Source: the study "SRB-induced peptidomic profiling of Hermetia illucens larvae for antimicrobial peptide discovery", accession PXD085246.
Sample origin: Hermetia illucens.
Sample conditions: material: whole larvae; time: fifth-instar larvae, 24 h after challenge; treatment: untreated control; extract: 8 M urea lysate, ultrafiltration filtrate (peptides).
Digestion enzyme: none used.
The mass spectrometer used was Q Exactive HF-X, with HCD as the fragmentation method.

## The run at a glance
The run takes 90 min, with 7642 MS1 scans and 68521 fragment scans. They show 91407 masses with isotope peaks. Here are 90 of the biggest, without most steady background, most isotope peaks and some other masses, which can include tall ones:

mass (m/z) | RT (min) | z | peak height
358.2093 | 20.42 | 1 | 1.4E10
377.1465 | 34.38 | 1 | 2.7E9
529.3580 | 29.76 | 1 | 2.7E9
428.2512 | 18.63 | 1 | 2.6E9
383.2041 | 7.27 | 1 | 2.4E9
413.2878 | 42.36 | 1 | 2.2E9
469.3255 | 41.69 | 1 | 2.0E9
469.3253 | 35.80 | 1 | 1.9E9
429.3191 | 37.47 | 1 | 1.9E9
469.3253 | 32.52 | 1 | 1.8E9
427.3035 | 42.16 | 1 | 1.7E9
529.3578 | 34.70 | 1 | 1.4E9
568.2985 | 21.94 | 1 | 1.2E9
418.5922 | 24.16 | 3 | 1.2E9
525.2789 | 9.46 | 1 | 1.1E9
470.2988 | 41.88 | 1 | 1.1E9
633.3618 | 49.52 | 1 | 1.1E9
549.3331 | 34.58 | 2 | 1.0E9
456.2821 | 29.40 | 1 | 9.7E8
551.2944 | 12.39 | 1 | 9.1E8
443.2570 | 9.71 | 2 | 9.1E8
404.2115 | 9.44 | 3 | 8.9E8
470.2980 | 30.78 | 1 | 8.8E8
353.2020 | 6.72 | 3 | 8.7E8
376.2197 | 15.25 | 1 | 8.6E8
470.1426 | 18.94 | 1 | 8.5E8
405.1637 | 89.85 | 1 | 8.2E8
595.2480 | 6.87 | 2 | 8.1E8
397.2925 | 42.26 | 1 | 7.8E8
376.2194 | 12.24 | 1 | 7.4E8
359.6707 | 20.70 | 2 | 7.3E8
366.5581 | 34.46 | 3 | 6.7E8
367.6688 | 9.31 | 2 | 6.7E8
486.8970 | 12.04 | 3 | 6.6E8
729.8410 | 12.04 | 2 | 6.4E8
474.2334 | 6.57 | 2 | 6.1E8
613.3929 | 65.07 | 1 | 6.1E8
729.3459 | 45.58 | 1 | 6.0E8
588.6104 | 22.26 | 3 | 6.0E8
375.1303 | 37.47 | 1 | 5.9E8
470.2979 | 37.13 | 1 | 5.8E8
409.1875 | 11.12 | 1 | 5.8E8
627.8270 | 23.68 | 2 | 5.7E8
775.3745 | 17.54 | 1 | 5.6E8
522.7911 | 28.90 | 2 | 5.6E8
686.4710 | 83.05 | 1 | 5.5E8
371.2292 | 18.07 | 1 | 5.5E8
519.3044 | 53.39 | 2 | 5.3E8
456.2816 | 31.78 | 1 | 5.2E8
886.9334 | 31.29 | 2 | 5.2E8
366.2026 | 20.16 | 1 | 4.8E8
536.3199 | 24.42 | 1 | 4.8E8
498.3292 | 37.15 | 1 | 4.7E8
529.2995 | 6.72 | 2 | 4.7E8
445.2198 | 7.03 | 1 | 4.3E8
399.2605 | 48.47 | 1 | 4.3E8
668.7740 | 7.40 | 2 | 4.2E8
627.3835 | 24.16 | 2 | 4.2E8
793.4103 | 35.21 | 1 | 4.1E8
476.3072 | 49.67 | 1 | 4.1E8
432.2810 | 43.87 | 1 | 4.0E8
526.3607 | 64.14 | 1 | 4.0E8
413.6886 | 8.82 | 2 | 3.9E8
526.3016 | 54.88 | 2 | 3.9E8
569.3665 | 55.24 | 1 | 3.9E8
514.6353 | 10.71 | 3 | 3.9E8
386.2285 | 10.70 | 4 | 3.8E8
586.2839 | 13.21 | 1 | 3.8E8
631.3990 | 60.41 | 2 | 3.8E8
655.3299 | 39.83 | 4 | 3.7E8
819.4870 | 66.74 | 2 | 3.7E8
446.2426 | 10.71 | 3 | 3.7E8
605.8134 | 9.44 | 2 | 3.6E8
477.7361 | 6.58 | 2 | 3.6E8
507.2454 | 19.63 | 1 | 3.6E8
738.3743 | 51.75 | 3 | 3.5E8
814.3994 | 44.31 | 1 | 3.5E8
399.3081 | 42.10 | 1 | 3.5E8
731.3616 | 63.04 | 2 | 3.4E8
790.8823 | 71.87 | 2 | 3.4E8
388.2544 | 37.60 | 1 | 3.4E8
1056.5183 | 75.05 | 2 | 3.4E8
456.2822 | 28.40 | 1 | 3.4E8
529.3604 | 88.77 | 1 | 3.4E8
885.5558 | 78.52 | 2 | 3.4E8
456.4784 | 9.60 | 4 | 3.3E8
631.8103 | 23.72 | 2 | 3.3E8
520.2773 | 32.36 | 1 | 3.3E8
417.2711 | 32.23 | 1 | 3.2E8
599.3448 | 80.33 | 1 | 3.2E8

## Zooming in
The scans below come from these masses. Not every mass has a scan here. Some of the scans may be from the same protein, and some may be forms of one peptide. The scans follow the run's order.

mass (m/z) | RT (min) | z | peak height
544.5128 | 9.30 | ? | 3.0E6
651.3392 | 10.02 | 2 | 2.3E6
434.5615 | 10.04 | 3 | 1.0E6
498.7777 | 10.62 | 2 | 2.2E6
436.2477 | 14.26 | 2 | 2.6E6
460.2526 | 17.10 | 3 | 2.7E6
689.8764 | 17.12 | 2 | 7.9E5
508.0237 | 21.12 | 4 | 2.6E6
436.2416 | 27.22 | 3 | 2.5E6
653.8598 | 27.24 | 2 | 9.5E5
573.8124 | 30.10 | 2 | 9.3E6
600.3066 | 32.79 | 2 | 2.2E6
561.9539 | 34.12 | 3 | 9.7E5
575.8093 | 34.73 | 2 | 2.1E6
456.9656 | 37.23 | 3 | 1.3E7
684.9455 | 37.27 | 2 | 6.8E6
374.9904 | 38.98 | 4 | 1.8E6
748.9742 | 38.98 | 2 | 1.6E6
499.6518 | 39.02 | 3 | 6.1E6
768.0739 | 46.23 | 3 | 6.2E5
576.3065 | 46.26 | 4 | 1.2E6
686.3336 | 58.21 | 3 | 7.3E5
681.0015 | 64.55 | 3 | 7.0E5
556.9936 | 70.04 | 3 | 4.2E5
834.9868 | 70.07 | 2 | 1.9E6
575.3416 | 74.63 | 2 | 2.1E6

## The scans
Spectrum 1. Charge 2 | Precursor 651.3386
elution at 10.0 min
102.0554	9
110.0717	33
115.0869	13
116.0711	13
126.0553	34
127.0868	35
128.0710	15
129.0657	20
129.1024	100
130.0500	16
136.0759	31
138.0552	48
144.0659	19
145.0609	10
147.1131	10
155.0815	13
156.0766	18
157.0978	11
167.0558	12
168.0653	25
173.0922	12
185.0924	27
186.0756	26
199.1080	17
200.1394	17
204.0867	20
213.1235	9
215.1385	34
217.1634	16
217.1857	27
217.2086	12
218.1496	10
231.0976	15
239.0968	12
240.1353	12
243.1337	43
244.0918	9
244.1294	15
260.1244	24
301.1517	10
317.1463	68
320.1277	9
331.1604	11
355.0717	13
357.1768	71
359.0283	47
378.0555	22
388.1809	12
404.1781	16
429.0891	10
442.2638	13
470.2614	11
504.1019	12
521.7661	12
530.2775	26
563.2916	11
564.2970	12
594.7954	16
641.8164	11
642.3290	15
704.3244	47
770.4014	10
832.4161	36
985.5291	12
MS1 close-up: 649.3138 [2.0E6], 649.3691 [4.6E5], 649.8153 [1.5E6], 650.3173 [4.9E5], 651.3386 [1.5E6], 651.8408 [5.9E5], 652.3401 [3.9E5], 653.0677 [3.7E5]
Marked peaks:
- y4, 317.1463
- y5, 404.1781
- y8, 704.3244
- y9, 832.4161
- y11++, 530.2775
- y12++, 594.7954
- b2, 243.1337
- b3, 357.1768
- b4, 470.2614
- b7, 770.4014
- b9, 985.5291
- y11-NH3++, 521.7661
- a2, 215.1385
- a4, 442.2638
- parent-H2O++, 642.3290
- int. KGD, 301.1517
- int. DKS, 331.1604
- int. GDKS, 388.1809
- Imm-E, 102.0554
Peptide: LENLKGDKSPSGG (prob. 99%)

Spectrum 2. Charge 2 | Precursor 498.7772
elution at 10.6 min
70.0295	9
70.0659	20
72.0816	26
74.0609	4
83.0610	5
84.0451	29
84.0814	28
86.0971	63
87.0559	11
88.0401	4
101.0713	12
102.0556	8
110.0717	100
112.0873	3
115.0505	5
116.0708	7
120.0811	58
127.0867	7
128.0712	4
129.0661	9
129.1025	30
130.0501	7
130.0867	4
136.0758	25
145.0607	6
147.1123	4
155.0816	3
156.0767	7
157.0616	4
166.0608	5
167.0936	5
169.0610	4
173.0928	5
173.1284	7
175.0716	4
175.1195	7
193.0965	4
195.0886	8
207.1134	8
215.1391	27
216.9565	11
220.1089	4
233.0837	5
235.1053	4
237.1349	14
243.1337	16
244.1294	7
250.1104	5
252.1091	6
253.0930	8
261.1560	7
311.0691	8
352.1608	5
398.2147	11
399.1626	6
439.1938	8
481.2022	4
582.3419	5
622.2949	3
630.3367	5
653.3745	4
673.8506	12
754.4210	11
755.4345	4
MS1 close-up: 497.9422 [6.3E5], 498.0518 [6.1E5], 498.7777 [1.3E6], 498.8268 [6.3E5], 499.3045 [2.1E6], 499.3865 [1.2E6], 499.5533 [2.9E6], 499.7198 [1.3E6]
Marked peaks:
- y1, 147.1123
- y2, 261.1560
- y3, 398.2147
- y5, 582.3419
- y6, 653.3745
- y7, 754.4210
- b2, 243.1337
- y1-H2O, 129.1025
- y1-NH3, 130.0867
- y2-NH3, 244.1294
- a2, 215.1391
- Imm-T, 74.0609
- Imm-E-H2O, 84.0451
- Imm-K-NH3, 84.0814
- Imm-L/I, 86.0971
- Imm-N, 87.0559
- Imm-E, 102.0556
- Imm-H, 110.0717
Peptide: LETAALHNK (prob. 99%)

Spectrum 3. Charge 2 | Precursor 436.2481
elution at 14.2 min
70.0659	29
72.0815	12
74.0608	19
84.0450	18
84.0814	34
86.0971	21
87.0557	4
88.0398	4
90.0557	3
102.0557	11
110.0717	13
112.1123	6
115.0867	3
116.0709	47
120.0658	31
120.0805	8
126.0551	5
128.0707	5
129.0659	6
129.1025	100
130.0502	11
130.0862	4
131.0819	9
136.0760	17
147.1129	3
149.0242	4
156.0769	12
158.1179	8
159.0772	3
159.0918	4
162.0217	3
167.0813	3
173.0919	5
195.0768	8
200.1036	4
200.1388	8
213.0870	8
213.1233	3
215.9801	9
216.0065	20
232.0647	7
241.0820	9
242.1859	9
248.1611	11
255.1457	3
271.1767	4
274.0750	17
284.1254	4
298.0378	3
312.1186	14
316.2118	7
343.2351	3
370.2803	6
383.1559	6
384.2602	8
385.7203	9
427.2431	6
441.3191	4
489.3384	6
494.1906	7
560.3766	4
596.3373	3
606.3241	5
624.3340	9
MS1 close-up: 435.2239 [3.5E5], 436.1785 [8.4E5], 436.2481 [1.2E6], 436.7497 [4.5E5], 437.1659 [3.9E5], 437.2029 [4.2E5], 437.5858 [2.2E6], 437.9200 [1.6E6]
Marked peaks:
- y1, 120.0658
- y2, 248.1611
- y4, 489.3384
- y5, 560.3766
- y6++, 316.2118
- b2, 241.0820
- b3, 312.1186
- b4, 383.1559
- b6, 624.3340
- y1-H2O, 102.0557
- y3-H2O, 343.2351
- b6-H2O, 606.3241
- a1, 84.0450
- a2, 213.0870
- a3, 284.1254
- a6, 596.3373
- parent-H2O++, 427.2431
- int. AAK, 271.1767
- int. KIK, 370.2803
- int. AAKI, 384.2602
- int. AKIK, 441.3191
- Imm-T, 74.0608
- Imm-K-NH3, 84.0814
- Imm-L/I, 86.0971
Peptide: (pyro)-QEAAKIKT (prob. 99%)

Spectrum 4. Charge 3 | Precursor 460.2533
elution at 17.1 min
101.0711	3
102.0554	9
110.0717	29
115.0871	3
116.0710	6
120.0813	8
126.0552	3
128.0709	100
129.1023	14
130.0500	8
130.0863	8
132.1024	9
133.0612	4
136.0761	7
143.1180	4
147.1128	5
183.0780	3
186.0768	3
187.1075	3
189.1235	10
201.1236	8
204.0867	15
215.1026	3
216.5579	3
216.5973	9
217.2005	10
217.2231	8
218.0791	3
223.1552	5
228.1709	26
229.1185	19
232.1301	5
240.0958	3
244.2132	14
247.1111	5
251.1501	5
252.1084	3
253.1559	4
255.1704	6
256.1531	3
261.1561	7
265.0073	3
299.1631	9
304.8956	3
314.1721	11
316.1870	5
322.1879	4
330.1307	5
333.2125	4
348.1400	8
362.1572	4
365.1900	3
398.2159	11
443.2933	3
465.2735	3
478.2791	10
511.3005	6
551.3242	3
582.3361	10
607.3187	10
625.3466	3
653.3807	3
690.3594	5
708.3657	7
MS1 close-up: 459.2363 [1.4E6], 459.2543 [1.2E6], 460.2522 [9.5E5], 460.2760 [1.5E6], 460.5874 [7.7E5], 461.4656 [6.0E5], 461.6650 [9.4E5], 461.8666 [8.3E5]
Relative to scan 2, this peptide measures about 382.20 Da heavier. Shared peaks include that scan's y1, y2, y3, y5 and y6.
Marked peaks:
- y1, 147.1128
- y2, 261.1561
- y3, 398.2159
- y4, 511.3005
- y4++, 256.1531
- y5, 582.3361
- y6, 653.3807
- y1-H2O, 129.1023
- y1-NH3, 130.0863
- b3-H2O, 365.1900
- b4-H2O, 478.2791
- b5-H2O, 607.3187
- b6-H2O, 708.3657
- a1, 102.0554
- int. ALH, 322.1879
- Imm-H, 110.0717
Peptide: EPRLETAALHNK (prob. 99%)

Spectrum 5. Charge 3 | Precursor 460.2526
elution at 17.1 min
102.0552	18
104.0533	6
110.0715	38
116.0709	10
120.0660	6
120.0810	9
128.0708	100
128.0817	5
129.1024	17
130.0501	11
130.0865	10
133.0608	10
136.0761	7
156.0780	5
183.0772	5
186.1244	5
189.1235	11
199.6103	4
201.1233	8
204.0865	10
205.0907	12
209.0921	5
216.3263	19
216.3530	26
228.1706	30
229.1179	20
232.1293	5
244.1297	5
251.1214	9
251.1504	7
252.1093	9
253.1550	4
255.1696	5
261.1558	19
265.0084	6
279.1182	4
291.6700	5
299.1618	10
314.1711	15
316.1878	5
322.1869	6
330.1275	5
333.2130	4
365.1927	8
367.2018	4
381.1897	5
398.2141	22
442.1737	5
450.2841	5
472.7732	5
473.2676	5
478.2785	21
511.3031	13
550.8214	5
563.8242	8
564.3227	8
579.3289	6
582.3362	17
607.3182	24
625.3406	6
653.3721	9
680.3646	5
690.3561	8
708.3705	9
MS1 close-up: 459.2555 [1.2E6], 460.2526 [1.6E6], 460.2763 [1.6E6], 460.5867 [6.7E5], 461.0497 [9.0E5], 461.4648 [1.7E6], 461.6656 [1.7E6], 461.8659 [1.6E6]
Same precursor as scan 4 and at about the same time. The peaks in common include scan 4's y2, y3, y4, y5 and y6.
Marked peaks:
- y2, 261.1558
- y3, 398.2141
- y3++, 199.6103
- y4, 511.3031
- y5, 582.3362
- y5++, 291.6700
- y6, 653.3721
- y1-H2O, 129.1024
- y1-NH3, 130.0865
- y2-NH3, 244.1297
- y3-NH3, 381.1897
- b2-H2O, 209.0921
- b3-H2O, 365.1927
- b4-H2O, 478.2785
- b5-H2O, 607.3182
- b6-H2O, 708.3705
- a1, 102.0552
- int. ALH, 322.1869
- Imm-H, 110.0715
Peptide: EPRLETAALHNK (prob. 99%)

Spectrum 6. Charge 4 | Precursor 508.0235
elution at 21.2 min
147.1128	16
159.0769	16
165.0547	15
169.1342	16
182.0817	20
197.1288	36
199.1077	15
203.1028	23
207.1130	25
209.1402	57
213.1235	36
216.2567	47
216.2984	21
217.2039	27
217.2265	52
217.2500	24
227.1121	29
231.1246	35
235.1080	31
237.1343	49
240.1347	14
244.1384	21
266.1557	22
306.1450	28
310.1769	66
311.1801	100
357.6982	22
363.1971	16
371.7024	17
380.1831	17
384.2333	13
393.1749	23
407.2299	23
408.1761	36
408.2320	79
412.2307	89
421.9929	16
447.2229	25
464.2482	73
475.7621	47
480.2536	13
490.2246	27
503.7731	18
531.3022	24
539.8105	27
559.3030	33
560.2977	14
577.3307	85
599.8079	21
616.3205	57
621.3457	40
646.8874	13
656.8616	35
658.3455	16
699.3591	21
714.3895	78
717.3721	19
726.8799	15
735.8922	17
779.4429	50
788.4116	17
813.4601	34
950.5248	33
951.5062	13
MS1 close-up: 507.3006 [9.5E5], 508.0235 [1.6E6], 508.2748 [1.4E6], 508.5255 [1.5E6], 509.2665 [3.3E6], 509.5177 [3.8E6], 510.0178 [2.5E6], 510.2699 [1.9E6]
Marked peaks:
- y3, 363.1971
- y4, 464.2482
- y5, 577.3307
- y6, 714.3895
- y6++, 357.6982
- y7, 813.4601
- y7++, 407.2299
- y8, 950.5248
- y8++, 475.7621
- y9++, 539.8105
- y10++, 621.3457
- y11++, 656.8616
- y13++, 735.8922
- b2, 244.1384
- b4, 412.2307
- b5, 559.3030
- b6, 616.3205
- b7, 717.3721
- b8, 788.4116
- b12++, 658.3455
- b13++, 726.8799
- y4-NH3, 447.2229
- y5-NH3, 560.2977
- y9-NH3++, 531.3022
- b2-NH3, 227.1121
- b7-H2O, 699.3591
- b11-H2O++, 599.8079
- a4, 384.2333
- parent-NH3++++, 503.7731
- int. GT, 159.0769
- int. TT, 203.1028
- int. AY-CO, 207.1130
- int. HV-CO, 209.1402
- int. AY, 235.1080
- int. HV, 237.1343
- int. FGT, 306.1450
- int. GTAY, 393.1749
Peptide: SRPAFGTAYKHVHLTTRS (prob. 99%)

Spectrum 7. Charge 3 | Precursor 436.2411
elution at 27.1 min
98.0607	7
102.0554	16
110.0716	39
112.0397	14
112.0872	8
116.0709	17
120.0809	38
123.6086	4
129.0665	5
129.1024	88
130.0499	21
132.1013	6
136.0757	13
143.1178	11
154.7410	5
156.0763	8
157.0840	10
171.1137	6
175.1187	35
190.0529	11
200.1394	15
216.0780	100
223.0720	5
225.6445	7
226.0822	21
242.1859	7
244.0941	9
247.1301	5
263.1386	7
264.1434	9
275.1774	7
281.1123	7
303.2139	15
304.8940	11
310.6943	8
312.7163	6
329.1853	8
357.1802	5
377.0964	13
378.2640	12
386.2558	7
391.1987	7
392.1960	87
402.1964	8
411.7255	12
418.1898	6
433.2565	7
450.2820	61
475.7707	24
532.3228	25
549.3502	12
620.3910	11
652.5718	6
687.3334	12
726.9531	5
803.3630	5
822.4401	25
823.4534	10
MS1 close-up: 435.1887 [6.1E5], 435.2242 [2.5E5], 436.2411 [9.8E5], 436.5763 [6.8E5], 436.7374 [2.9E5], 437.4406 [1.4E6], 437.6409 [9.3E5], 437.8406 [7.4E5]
Marked peaks:
- y1, 175.1187
- y2, 303.2139
- y3, 450.2820
- y3++, 225.6445
- y4, 549.3502
- y4++, 275.1774
- y5, 620.3910
- y5++, 310.6943
- y7, 822.4401
- y7++, 411.7255
- y8++, 475.7707
- y9++, 532.3228
- b1, 130.0499
- b2, 244.0941
- b3, 357.1802
- b6, 687.3334
- y3-NH3, 433.2565
- b2-H2O, 226.0822
- a1, 102.0554
- a3, 329.1853
- int. KSDA, 402.1964
- Imm-R-NH3, 112.0872
- Imm-F, 120.0809
Peptide: (ac)-SNLKSDAVFKR (prob. 99%)

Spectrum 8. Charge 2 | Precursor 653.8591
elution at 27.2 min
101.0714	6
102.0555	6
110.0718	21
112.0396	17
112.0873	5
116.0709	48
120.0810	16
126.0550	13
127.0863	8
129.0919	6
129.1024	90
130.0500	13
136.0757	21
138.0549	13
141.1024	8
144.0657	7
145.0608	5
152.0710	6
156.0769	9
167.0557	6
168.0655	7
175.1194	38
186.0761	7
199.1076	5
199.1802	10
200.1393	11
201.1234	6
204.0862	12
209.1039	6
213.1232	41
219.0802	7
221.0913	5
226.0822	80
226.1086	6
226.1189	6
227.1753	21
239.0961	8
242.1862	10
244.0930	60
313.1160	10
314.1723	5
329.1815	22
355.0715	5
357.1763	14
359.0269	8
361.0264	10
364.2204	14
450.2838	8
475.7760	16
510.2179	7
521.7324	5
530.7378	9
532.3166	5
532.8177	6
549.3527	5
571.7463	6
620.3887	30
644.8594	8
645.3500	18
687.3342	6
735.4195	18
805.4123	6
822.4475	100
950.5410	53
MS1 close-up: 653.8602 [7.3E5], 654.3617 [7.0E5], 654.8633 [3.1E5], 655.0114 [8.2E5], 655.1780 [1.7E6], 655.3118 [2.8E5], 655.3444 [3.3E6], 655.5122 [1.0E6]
The same neutral mass as scan 7, in a different charge state and at about the same time. Recurring here: scan 7's b6, y1, y3, y4, y5, y7, y8++ and y9++.
Marked peaks:
- y1, 175.1194
- y3, 450.2838
- y4, 549.3527
- y5, 620.3887
- y6, 735.4195
- y7, 822.4475
- y8, 950.5410
- y8++, 475.7760
- y9++, 532.3166
- b1, 130.0500
- b2, 244.0930
- b3, 357.1763
- b6, 687.3342
- y7-NH3, 805.4123
- b2-H2O, 226.0822
- a1, 102.0555
- a3, 329.1815
- parent-H2O++, 644.8594
- parent-NH3++, 645.3500
- int. LK, 242.1862
- Imm-R-NH3, 112.0873
- Imm-F, 120.0810
- y9++ 13C, 532.8177
Peptide: (ac)-SNLKSDAVFKR (prob. 99%)

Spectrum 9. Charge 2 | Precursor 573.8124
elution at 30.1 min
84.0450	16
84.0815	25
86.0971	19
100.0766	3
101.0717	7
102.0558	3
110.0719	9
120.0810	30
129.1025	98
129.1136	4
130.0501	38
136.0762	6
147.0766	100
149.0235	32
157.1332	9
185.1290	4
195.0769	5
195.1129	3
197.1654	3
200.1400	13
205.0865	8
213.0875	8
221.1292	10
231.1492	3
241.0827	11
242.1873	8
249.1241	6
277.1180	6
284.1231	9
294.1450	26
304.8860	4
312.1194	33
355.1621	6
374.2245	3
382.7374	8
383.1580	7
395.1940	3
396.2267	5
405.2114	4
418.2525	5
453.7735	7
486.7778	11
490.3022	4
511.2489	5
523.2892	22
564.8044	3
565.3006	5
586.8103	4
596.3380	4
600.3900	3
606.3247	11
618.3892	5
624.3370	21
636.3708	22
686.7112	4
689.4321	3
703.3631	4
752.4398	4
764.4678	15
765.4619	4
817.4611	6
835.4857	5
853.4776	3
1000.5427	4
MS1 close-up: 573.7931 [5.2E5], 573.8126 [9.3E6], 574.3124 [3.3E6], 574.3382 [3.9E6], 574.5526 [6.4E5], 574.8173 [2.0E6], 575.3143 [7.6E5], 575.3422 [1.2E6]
Relative to scan 3, the neutral mass is about 275.13 Da heavier. Shared peaks include that scan's b2, b3, b4 and b6. Moved by the same mass, divided by the ion's charge: that scan's y1 to 395.1940 (y3 here), y2 to 523.2892 (y4 here), y4 to 764.4678 (y6 here), y6++ to 453.7735 (y8++ here).
Marked peaks:
- y1, 147.0766
- y2, 294.1450
- y3, 395.1940
- y4, 523.2892
- y5, 636.3708
- y6, 764.4678
- y6++, 382.7374
- y7++, 418.2525
- y8++, 453.7735
- b2, 241.0827
- b3, 312.1194
- b4, 383.1580
- b5, 511.2489
- b6, 624.3370
- b7, 752.4398
- b8, 853.4776
- b9, 1000.5427
- y1-NH3, 130.0501
- y2-NH3, 277.1180
- y6-NH3++, 374.2245
- b6-H2O, 606.3247
- a1, 84.0450
- a2, 213.0875
- a3, 284.1231
- a4, 355.1621
- a6, 596.3380
- parent-H2O++, 564.8044
- parent-NH3++, 565.3006
- int. AK, 200.1400
- int. TF-CO, 221.1292
- int. KI, 242.1873
- int. TF, 249.1241
- int. IKTF, 490.3022
- Imm-K-NH3, 84.0815
- Imm-L/I, 86.0971
- Imm-Q, 101.0717
- Imm-E, 102.0558
- Imm-F, 120.0810
Peptide: (pyro)-QEAAKIKTFQ (prob. 99%)

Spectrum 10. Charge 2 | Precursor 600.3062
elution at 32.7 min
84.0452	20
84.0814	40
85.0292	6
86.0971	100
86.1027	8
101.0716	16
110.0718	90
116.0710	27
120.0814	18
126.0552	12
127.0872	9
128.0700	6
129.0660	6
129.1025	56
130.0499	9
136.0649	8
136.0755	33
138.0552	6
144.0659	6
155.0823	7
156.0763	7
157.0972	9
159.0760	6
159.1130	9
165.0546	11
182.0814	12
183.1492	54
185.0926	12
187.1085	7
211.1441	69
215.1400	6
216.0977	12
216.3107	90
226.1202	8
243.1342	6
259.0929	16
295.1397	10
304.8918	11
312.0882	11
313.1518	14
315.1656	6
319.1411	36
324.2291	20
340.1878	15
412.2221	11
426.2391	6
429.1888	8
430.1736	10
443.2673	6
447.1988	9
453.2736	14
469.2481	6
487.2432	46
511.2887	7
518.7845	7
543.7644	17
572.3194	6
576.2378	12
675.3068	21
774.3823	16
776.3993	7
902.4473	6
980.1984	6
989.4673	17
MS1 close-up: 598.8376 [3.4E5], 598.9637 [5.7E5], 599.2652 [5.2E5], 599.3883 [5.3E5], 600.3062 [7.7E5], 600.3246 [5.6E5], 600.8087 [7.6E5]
Marked peaks:
- y1, 182.0814
- y2, 319.1411
- y3, 447.1988
- y4, 576.2378
- y5, 675.3068
- y6, 774.3823
- y7, 902.4473
- y8, 989.4673
- y9++, 543.7644
- b2, 211.1441
- b4, 426.2391
- y3-H2O, 429.1888
- y3-NH3, 430.1736
- a2, 183.1492
- int. PS-CO, 157.0972
- int. PS, 185.0926
- int. SQ, 216.0977
- int. PSQ-H2O, 295.1397
- int. PSQ, 313.1518
- int. SQV, 315.1656
- int. PSQV, 412.2221
- int. PSQVV, 511.2887
- Imm-E-H2O, 84.0452
- Imm-L/I, 86.0971
- Imm-Q, 101.0716
- Imm-H, 110.0718
- Imm-Y, 136.0755
Peptide: LPSQVVEQHY (prob. 99%)

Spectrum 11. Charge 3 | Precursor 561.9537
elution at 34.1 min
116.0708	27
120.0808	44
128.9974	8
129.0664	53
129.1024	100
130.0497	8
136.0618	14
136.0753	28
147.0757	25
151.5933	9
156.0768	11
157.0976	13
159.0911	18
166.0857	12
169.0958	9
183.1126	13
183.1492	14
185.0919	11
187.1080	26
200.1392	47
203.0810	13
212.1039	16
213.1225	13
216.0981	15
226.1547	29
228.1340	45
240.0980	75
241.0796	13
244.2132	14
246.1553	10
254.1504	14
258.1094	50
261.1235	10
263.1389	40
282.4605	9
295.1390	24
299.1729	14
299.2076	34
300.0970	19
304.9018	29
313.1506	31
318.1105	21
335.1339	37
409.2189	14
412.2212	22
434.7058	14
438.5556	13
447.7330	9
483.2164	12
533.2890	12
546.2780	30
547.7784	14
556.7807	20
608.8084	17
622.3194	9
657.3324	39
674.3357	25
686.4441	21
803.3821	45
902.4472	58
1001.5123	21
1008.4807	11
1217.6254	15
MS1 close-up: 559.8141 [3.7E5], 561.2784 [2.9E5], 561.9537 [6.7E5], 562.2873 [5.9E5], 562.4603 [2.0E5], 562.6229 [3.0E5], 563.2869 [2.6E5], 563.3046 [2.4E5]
Marked peaks:
- y2, 246.1553
- y3, 409.2189
- y4, 546.2780
- y5, 674.3357
- y6, 803.3821
- y7, 902.4472
- y8, 1001.5123
- y10++, 608.8084
- y11++, 657.3324
- y11+++, 438.5556
- b2, 258.1094
- y9-NH3++, 556.7807
- b2-H2O, 240.0980
- b2-NH3, 241.0796
- int. PSQ-H2O, 295.1390
- int. PSQ, 313.1506
- int. PSQV, 412.2212
- Imm-Y, 136.0753
Peptide: EQLPSQVVEQHYRA (prob. 99%)

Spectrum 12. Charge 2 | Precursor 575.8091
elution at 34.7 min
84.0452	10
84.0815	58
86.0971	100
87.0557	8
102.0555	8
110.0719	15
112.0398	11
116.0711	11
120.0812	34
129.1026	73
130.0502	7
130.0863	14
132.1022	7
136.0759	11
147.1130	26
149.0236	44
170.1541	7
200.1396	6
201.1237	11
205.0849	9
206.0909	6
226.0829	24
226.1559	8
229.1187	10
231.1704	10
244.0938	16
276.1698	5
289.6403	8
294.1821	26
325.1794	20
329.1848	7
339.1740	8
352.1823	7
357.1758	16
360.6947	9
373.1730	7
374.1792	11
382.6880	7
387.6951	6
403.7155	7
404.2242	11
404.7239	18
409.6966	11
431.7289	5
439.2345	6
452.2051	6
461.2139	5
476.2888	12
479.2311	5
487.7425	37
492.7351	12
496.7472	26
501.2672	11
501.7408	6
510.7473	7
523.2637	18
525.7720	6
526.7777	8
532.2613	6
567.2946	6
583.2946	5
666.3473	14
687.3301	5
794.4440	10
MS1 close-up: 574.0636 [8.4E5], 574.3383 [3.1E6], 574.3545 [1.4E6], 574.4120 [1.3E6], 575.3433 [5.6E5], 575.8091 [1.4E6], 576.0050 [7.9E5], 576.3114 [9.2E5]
Relative to scan 7, the neutral mass is about 156.10 Da lighter. Shared peaks include scan 7's b1, b2, b3 and b6. Moved by the same mass: that scan's y2 to 147.1130 (y1 here), y3 to 294.1821 (y2 here), y7 to 666.3473 (y6 here).
Marked peaks:
- y1, 147.1130
- y2, 294.1821
- y6, 666.3473
- y7, 794.4440
- b1, 130.0502
- b2, 244.0938
- b3, 357.1758
- b6, 687.3301
- y1-H2O, 129.1026
- y1-NH3, 130.0863
- y2-H2O, 276.1698
- b2-H2O, 226.0829
- a1, 102.0555
- a3, 329.1848
- parent-NH3++, 567.2946
- int. SDAV, 373.1730
- Imm-K-NH3, 84.0815
- Imm-L/I, 86.0971
- Imm-N, 87.0557
- Imm-F, 120.0812
Peptide: (ac)-SNLKSDAVFK (prob. 99%)

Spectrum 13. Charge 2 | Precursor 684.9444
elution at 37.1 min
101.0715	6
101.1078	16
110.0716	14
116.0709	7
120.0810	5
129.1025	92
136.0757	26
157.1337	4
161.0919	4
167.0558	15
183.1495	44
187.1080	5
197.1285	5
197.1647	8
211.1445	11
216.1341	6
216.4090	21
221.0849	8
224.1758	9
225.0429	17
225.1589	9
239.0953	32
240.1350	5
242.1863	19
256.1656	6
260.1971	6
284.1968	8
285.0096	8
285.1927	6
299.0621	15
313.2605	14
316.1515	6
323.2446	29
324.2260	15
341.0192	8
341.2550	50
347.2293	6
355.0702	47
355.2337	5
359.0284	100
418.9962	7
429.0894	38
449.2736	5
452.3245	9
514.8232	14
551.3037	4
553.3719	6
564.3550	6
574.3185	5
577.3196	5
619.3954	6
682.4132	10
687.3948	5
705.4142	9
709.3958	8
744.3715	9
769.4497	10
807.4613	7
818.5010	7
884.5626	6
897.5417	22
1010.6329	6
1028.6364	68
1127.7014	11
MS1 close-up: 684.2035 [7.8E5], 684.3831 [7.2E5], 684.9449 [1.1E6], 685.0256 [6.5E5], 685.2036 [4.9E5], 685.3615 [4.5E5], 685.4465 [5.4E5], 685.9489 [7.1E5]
Marked peaks:
- y2, 260.1971
- y3, 347.2293
- y5, 577.3196
- y6, 705.4142
- y7, 818.5010
- y9, 1028.6364
- y9++, 514.8232
- y10, 1127.7014
- y10++, 564.3550
- b2, 242.1863
- b3, 341.2550
- b11++, 619.3954
- y9-H2O, 1010.6329
- b2-H2O, 224.1758
- b2-NH3, 225.1589
- b3-H2O, 323.2446
- b3-NH3, 324.2260
- a1, 101.1078
- a3, 313.2605
- int. PLLK, 452.3245
- int. PLLKT, 553.3719
- int. PLLKTE, 682.4132
Peptide: KLVPLLKTESKL (prob. 99%)

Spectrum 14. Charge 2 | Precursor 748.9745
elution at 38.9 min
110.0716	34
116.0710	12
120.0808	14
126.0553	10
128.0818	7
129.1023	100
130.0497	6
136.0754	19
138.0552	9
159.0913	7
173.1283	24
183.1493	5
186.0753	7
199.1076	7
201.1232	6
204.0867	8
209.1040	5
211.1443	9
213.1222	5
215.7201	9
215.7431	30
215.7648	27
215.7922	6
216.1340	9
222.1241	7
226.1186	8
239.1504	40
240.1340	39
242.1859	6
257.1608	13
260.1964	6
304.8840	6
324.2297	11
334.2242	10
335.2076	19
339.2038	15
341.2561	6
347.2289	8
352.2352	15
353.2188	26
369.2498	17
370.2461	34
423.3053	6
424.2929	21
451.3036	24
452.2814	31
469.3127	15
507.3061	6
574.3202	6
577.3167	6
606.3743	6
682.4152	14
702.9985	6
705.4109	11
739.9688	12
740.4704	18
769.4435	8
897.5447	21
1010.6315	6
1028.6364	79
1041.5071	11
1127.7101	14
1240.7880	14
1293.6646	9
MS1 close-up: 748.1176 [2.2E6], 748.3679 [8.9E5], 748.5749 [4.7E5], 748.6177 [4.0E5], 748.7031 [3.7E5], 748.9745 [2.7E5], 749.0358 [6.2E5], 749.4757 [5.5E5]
Against scan 13, the neutral mass is about 128.06 Da heavier. Shared peaks include that scan's y2, y3, y5, y6, y9 and y10. Moved by the same mass: scan 13's b2 to 370.2461 (b3 here), b3 to 469.3127 (b4 here).
Marked peaks:
- y2, 260.1964
- y3, 347.2289
- y5, 577.3167
- y6, 705.4109
- y9, 1028.6364
- y10, 1127.7101
- y11, 1240.7880
- b2, 257.1608
- b3, 370.2461
- b4, 469.3127
- y2-H2O, 242.1859
- y9-H2O, 1010.6315
- b2-H2O, 239.1504
- b2-NH3, 240.1340
- b3-H2O, 352.2352
- b3-NH3, 353.2188
- b4-H2O, 451.3036
- b4-NH3, 452.2814
- parent-H2O++, 739.9688
- int. PL-CO, 183.1493
- int. PL, 211.1443
- int. SK, 216.1340
- int. PLL, 324.2297
- int. KLV, 341.2561
- int. PLLKTE, 682.4152
- parent-H2O++ 13C, 740.4704
Peptide: QKLVPLLKTESKL (prob. 99%)

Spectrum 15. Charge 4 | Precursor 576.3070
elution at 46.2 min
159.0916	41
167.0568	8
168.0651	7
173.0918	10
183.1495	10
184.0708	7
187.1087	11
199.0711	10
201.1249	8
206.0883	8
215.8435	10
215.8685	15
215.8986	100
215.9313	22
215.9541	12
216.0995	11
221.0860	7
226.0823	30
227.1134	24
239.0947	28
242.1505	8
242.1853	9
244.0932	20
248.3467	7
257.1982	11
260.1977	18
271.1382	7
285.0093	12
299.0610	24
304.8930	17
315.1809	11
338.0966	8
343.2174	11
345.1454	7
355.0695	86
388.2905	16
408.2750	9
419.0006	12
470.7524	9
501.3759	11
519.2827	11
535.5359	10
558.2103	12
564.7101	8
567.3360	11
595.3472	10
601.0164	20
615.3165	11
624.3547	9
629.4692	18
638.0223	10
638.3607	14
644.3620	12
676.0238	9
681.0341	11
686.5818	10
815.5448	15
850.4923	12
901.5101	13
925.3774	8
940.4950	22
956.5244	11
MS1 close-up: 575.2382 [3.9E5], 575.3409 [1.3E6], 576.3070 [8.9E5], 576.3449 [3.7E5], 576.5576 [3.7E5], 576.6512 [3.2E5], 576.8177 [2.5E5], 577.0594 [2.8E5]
Marked peaks:
- y2, 260.1977
- y3, 388.2905
- y4, 501.3759
- y5, 629.4692
- y6, 815.5448
- y6++, 408.2750
- y14++, 850.4923
- y14+++, 567.3360
- y15+++, 601.0164
- b2, 244.0932
- y2-H2O, 242.1853
- y16-H2O++, 956.5244
- b2-H2O, 226.0823
- a2, 216.0995
- a3, 345.1454
- Imm-W, 159.0916
Peptide: (ac)-SNEETSADRNVEIWKIKKL (prob. 90%)

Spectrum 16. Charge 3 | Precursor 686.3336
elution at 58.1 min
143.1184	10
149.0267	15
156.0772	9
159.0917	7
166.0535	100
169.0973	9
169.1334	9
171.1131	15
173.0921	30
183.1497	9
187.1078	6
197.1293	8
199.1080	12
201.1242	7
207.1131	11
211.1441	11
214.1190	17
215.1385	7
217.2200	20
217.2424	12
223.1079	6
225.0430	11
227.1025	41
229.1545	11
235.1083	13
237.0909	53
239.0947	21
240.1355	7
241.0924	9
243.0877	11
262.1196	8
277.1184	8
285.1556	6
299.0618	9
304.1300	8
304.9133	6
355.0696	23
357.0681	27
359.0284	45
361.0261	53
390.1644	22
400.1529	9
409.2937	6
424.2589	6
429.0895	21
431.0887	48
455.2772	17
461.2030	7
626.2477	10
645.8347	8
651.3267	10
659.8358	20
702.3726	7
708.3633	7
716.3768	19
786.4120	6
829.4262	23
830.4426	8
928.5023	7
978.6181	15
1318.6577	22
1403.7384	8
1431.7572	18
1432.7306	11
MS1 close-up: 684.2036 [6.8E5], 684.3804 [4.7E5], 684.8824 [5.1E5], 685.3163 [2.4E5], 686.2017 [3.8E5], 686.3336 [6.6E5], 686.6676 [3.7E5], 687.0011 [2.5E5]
Marked peaks:
- y1, 166.0535
- y2, 237.0909
- y3, 400.1529
- y5, 626.2477
- b4, 455.2772
- b7, 829.4262
- b8, 928.5023
- b11, 1318.6577
- b11++, 659.8358
- b12, 1431.7572
- b12++, 716.3768
- y2-CH4SO, 173.0921
- b11-NH3++, 651.3267
- int. PEY, 390.1644
- int. PEYA, 461.2030
Peptide: ARQVKMDVNFEIPEYAM(ox) (prob. 99%)

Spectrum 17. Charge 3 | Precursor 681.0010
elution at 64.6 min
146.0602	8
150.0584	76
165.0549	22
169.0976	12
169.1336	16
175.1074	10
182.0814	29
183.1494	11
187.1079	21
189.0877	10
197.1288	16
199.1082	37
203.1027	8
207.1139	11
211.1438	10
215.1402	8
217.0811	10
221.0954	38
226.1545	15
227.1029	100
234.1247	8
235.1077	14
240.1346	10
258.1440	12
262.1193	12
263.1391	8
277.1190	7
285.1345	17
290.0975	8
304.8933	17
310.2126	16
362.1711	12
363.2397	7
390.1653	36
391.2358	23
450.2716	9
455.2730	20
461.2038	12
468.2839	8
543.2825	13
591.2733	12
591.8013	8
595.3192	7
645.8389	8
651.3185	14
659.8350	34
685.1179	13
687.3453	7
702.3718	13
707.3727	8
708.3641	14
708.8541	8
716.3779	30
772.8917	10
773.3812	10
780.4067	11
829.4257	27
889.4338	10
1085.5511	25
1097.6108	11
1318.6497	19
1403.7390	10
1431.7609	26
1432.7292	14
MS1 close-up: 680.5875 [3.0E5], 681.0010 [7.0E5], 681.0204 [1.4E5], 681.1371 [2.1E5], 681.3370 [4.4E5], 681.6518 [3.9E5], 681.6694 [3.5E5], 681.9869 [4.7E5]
Against scan 16, this peptide measures about 16.00 Da lighter. The peaks in common include that scan's b4, b7, b11, b11++, b12 and b12++. Shifted by that mass: scan 16's y1 to 150.0584, y2 to 221.0954.
Marked peaks:
- y1, 150.0584
- y2, 221.0954
- b4, 455.2730
- b7, 829.4257
- b10++, 595.3192
- b11, 1318.6497
- b11++, 659.8350
- b12, 1431.7609
- b12++, 716.3779
- b11-NH3++, 651.3185
- b12-H2O++, 707.3727
- a12, 1403.7390
- int. PEY, 390.1653
- int. PEYA, 461.2038
Peptide: ARQVKMDVNFEIPEYAM (prob. 90%)

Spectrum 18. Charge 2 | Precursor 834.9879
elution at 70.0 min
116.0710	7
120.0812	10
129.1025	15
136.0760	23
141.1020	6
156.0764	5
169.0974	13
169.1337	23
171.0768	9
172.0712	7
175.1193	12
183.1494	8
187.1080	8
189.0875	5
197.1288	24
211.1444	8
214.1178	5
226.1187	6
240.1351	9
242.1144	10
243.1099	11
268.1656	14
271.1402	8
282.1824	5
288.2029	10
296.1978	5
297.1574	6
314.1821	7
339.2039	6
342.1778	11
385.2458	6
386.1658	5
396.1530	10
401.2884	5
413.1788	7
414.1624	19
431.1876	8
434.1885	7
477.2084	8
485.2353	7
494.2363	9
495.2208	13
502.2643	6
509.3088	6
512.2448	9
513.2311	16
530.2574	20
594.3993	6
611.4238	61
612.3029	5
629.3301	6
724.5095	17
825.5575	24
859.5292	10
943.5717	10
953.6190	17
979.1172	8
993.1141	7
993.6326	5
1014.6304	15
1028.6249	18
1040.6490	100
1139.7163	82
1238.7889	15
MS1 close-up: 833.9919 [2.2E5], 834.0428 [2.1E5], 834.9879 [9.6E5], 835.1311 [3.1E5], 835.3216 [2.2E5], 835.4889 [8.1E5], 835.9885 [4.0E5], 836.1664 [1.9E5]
Marked peaks:
- y1, 175.1193
- y2, 288.2029
- y3, 401.2884
- y5, 611.4238
- y6, 724.5095
- y7, 825.5575
- y8, 953.6190
- y9, 1040.6490
- y10, 1139.7163
- y11, 1238.7889
- b2, 189.0875
- b5, 431.1876
- b6, 530.2574
- b7, 629.3301
- y5-NH3, 594.3993
- b2-H2O, 171.0768
- b3-H2O, 242.1144
- b5-H2O, 413.1788
- b5-NH3, 414.1624
- b6-H2O, 512.2448
- b6-NH3, 513.2311
- b7-NH3, 612.3029
- a6, 502.2643
- int. VS-H2O, 169.0974
- int. GN, 172.0712
- int. IP-CO, 183.1494
- int. VS, 187.1080
- int. IP, 211.1444
- int. NV, 214.1178
- int. AGN, 243.1099
- int. GNV, 271.1402
- int. AGNV, 342.1778
Peptide: STAGNVVSQTIPLILR (prob. 99%)

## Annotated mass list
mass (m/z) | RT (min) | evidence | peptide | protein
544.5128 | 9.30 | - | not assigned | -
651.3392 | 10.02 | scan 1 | LENLKGDKSPSGG | Uncharacterized protein (A0A7R8UZX6)
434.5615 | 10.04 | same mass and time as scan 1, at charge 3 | LENLKGDKSPSGG | Uncharacterized protein (A0A7R8UZX6)
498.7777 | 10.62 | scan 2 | LETAALHNK | Succinate dehydrogenase [ubiquinone] iron-sulfur subunit, mitochondrial (A0A7R8YLR9)
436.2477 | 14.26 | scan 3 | (pyro)-QEAAKIKT | Succinate dehydrogenase [ubiquinone] iron-sulfur subunit, mitochondrial (A0A7R8YLR9)
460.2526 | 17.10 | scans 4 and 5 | EPRLETAALHNK | Succinate dehydrogenase [ubiquinone] iron-sulfur subunit, mitochondrial (A0A7R8YLR9)
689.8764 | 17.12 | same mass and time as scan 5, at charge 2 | EPRLETAALHNK | Succinate dehydrogenase [ubiquinone] iron-sulfur subunit, mitochondrial (A0A7R8YLR9)
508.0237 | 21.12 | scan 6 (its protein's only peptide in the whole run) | SRPAFGTAYKHVHLTTRS | Yellow-e (A0A7R8V2Z5) (rests on one peptide)
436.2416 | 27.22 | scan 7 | (ac)-SNLKSDAVFKR | SCP2 domain-containing protein (A0A7R8V369)
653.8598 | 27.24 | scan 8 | (ac)-SNLKSDAVFKR | SCP2 domain-containing protein (A0A7R8V369)
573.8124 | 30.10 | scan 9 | (pyro)-QEAAKIKTFQ | Succinate dehydrogenase [ubiquinone] iron-sulfur subunit, mitochondrial (A0A7R8YLR9)
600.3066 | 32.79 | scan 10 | LPSQVVEQHY | DLP1
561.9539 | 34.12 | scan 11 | EQLPSQVVEQHYRA | DLP1
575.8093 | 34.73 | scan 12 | (ac)-SNLKSDAVFK | SCP2 domain-containing protein (A0A7R8V369)
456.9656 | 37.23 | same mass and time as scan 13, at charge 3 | KLVPLLKTESKL | SCP2 domain-containing protein (A0A7R8V369)
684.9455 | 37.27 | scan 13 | KLVPLLKTESKL | SCP2 domain-containing protein (A0A7R8V369)
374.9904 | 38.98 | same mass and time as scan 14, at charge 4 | QKLVPLLKTESKL | SCP2 domain-containing protein (A0A7R8V369)
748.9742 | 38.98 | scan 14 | QKLVPLLKTESKL | SCP2 domain-containing protein (A0A7R8V369)
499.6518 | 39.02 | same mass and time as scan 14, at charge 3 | QKLVPLLKTESKL | SCP2 domain-containing protein (A0A7R8V369)
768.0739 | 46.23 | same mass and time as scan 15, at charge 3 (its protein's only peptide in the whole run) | (ac)-SNEETSADRNVEIWKIKKL | Eukaryotic peptide chain release factor subunit 1 (A0A7R8UIP8) (rests on one peptide)
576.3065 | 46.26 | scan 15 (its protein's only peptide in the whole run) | (ac)-SNEETSADRNVEIWKIKKL | Eukaryotic peptide chain release factor subunit 1 (A0A7R8UIP8) (rests on one peptide)
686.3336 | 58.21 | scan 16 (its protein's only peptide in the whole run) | ARQVKMDVNFEIPEYAM(ox) | Succinate--CoA ligase [ADP-forming] subunit beta, mitochondrial (A0A7R8V4J7) (rests on one peptide)
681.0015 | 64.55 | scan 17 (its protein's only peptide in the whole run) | ARQVKMDVNFEIPEYAM | Succinate--CoA ligase [ADP-forming] subunit beta, mitochondrial (A0A7R8V4J7) (rests on one peptide)
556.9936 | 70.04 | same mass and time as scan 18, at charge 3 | STAGNVVSQTIPLILR | Uncharacterized protein (A0A7R8UZX6)
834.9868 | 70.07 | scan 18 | STAGNVVSQTIPLILR | Uncharacterized protein (A0A7R8UZX6)
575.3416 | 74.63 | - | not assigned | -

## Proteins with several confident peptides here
- Scans 1 and 18: 2 peptides of Uncharacterized protein (HERILL_LOCUS12102, A0A7R8UZX6). These scans cover residues 206-218 and 701-716 of its 878 residues.
- Scans 2, 3, 4, 5 and 9: 4 peptides of Succinate dehydrogenase [ubiquinone] iron-sulfur subunit, mitochondrial (HERILL_LOCUS1137, A0A7R8YLR9). These scans cover residues 31-40 and 277-288 of its 288 residues.
- Scans 7, 8, 12, 13 and 14: 4 peptides of SCP2 domain-containing protein (HERILL_LOCUS13746, A0A7R8V369). These scans cover residues 2-12 and 104-116 of its 116 residues.
- Scans 10 and 11: 2 peptides of Defensin-like peptide 1 (DLP1, W5U533). These scans cover residues 43-56 of its 98 residues.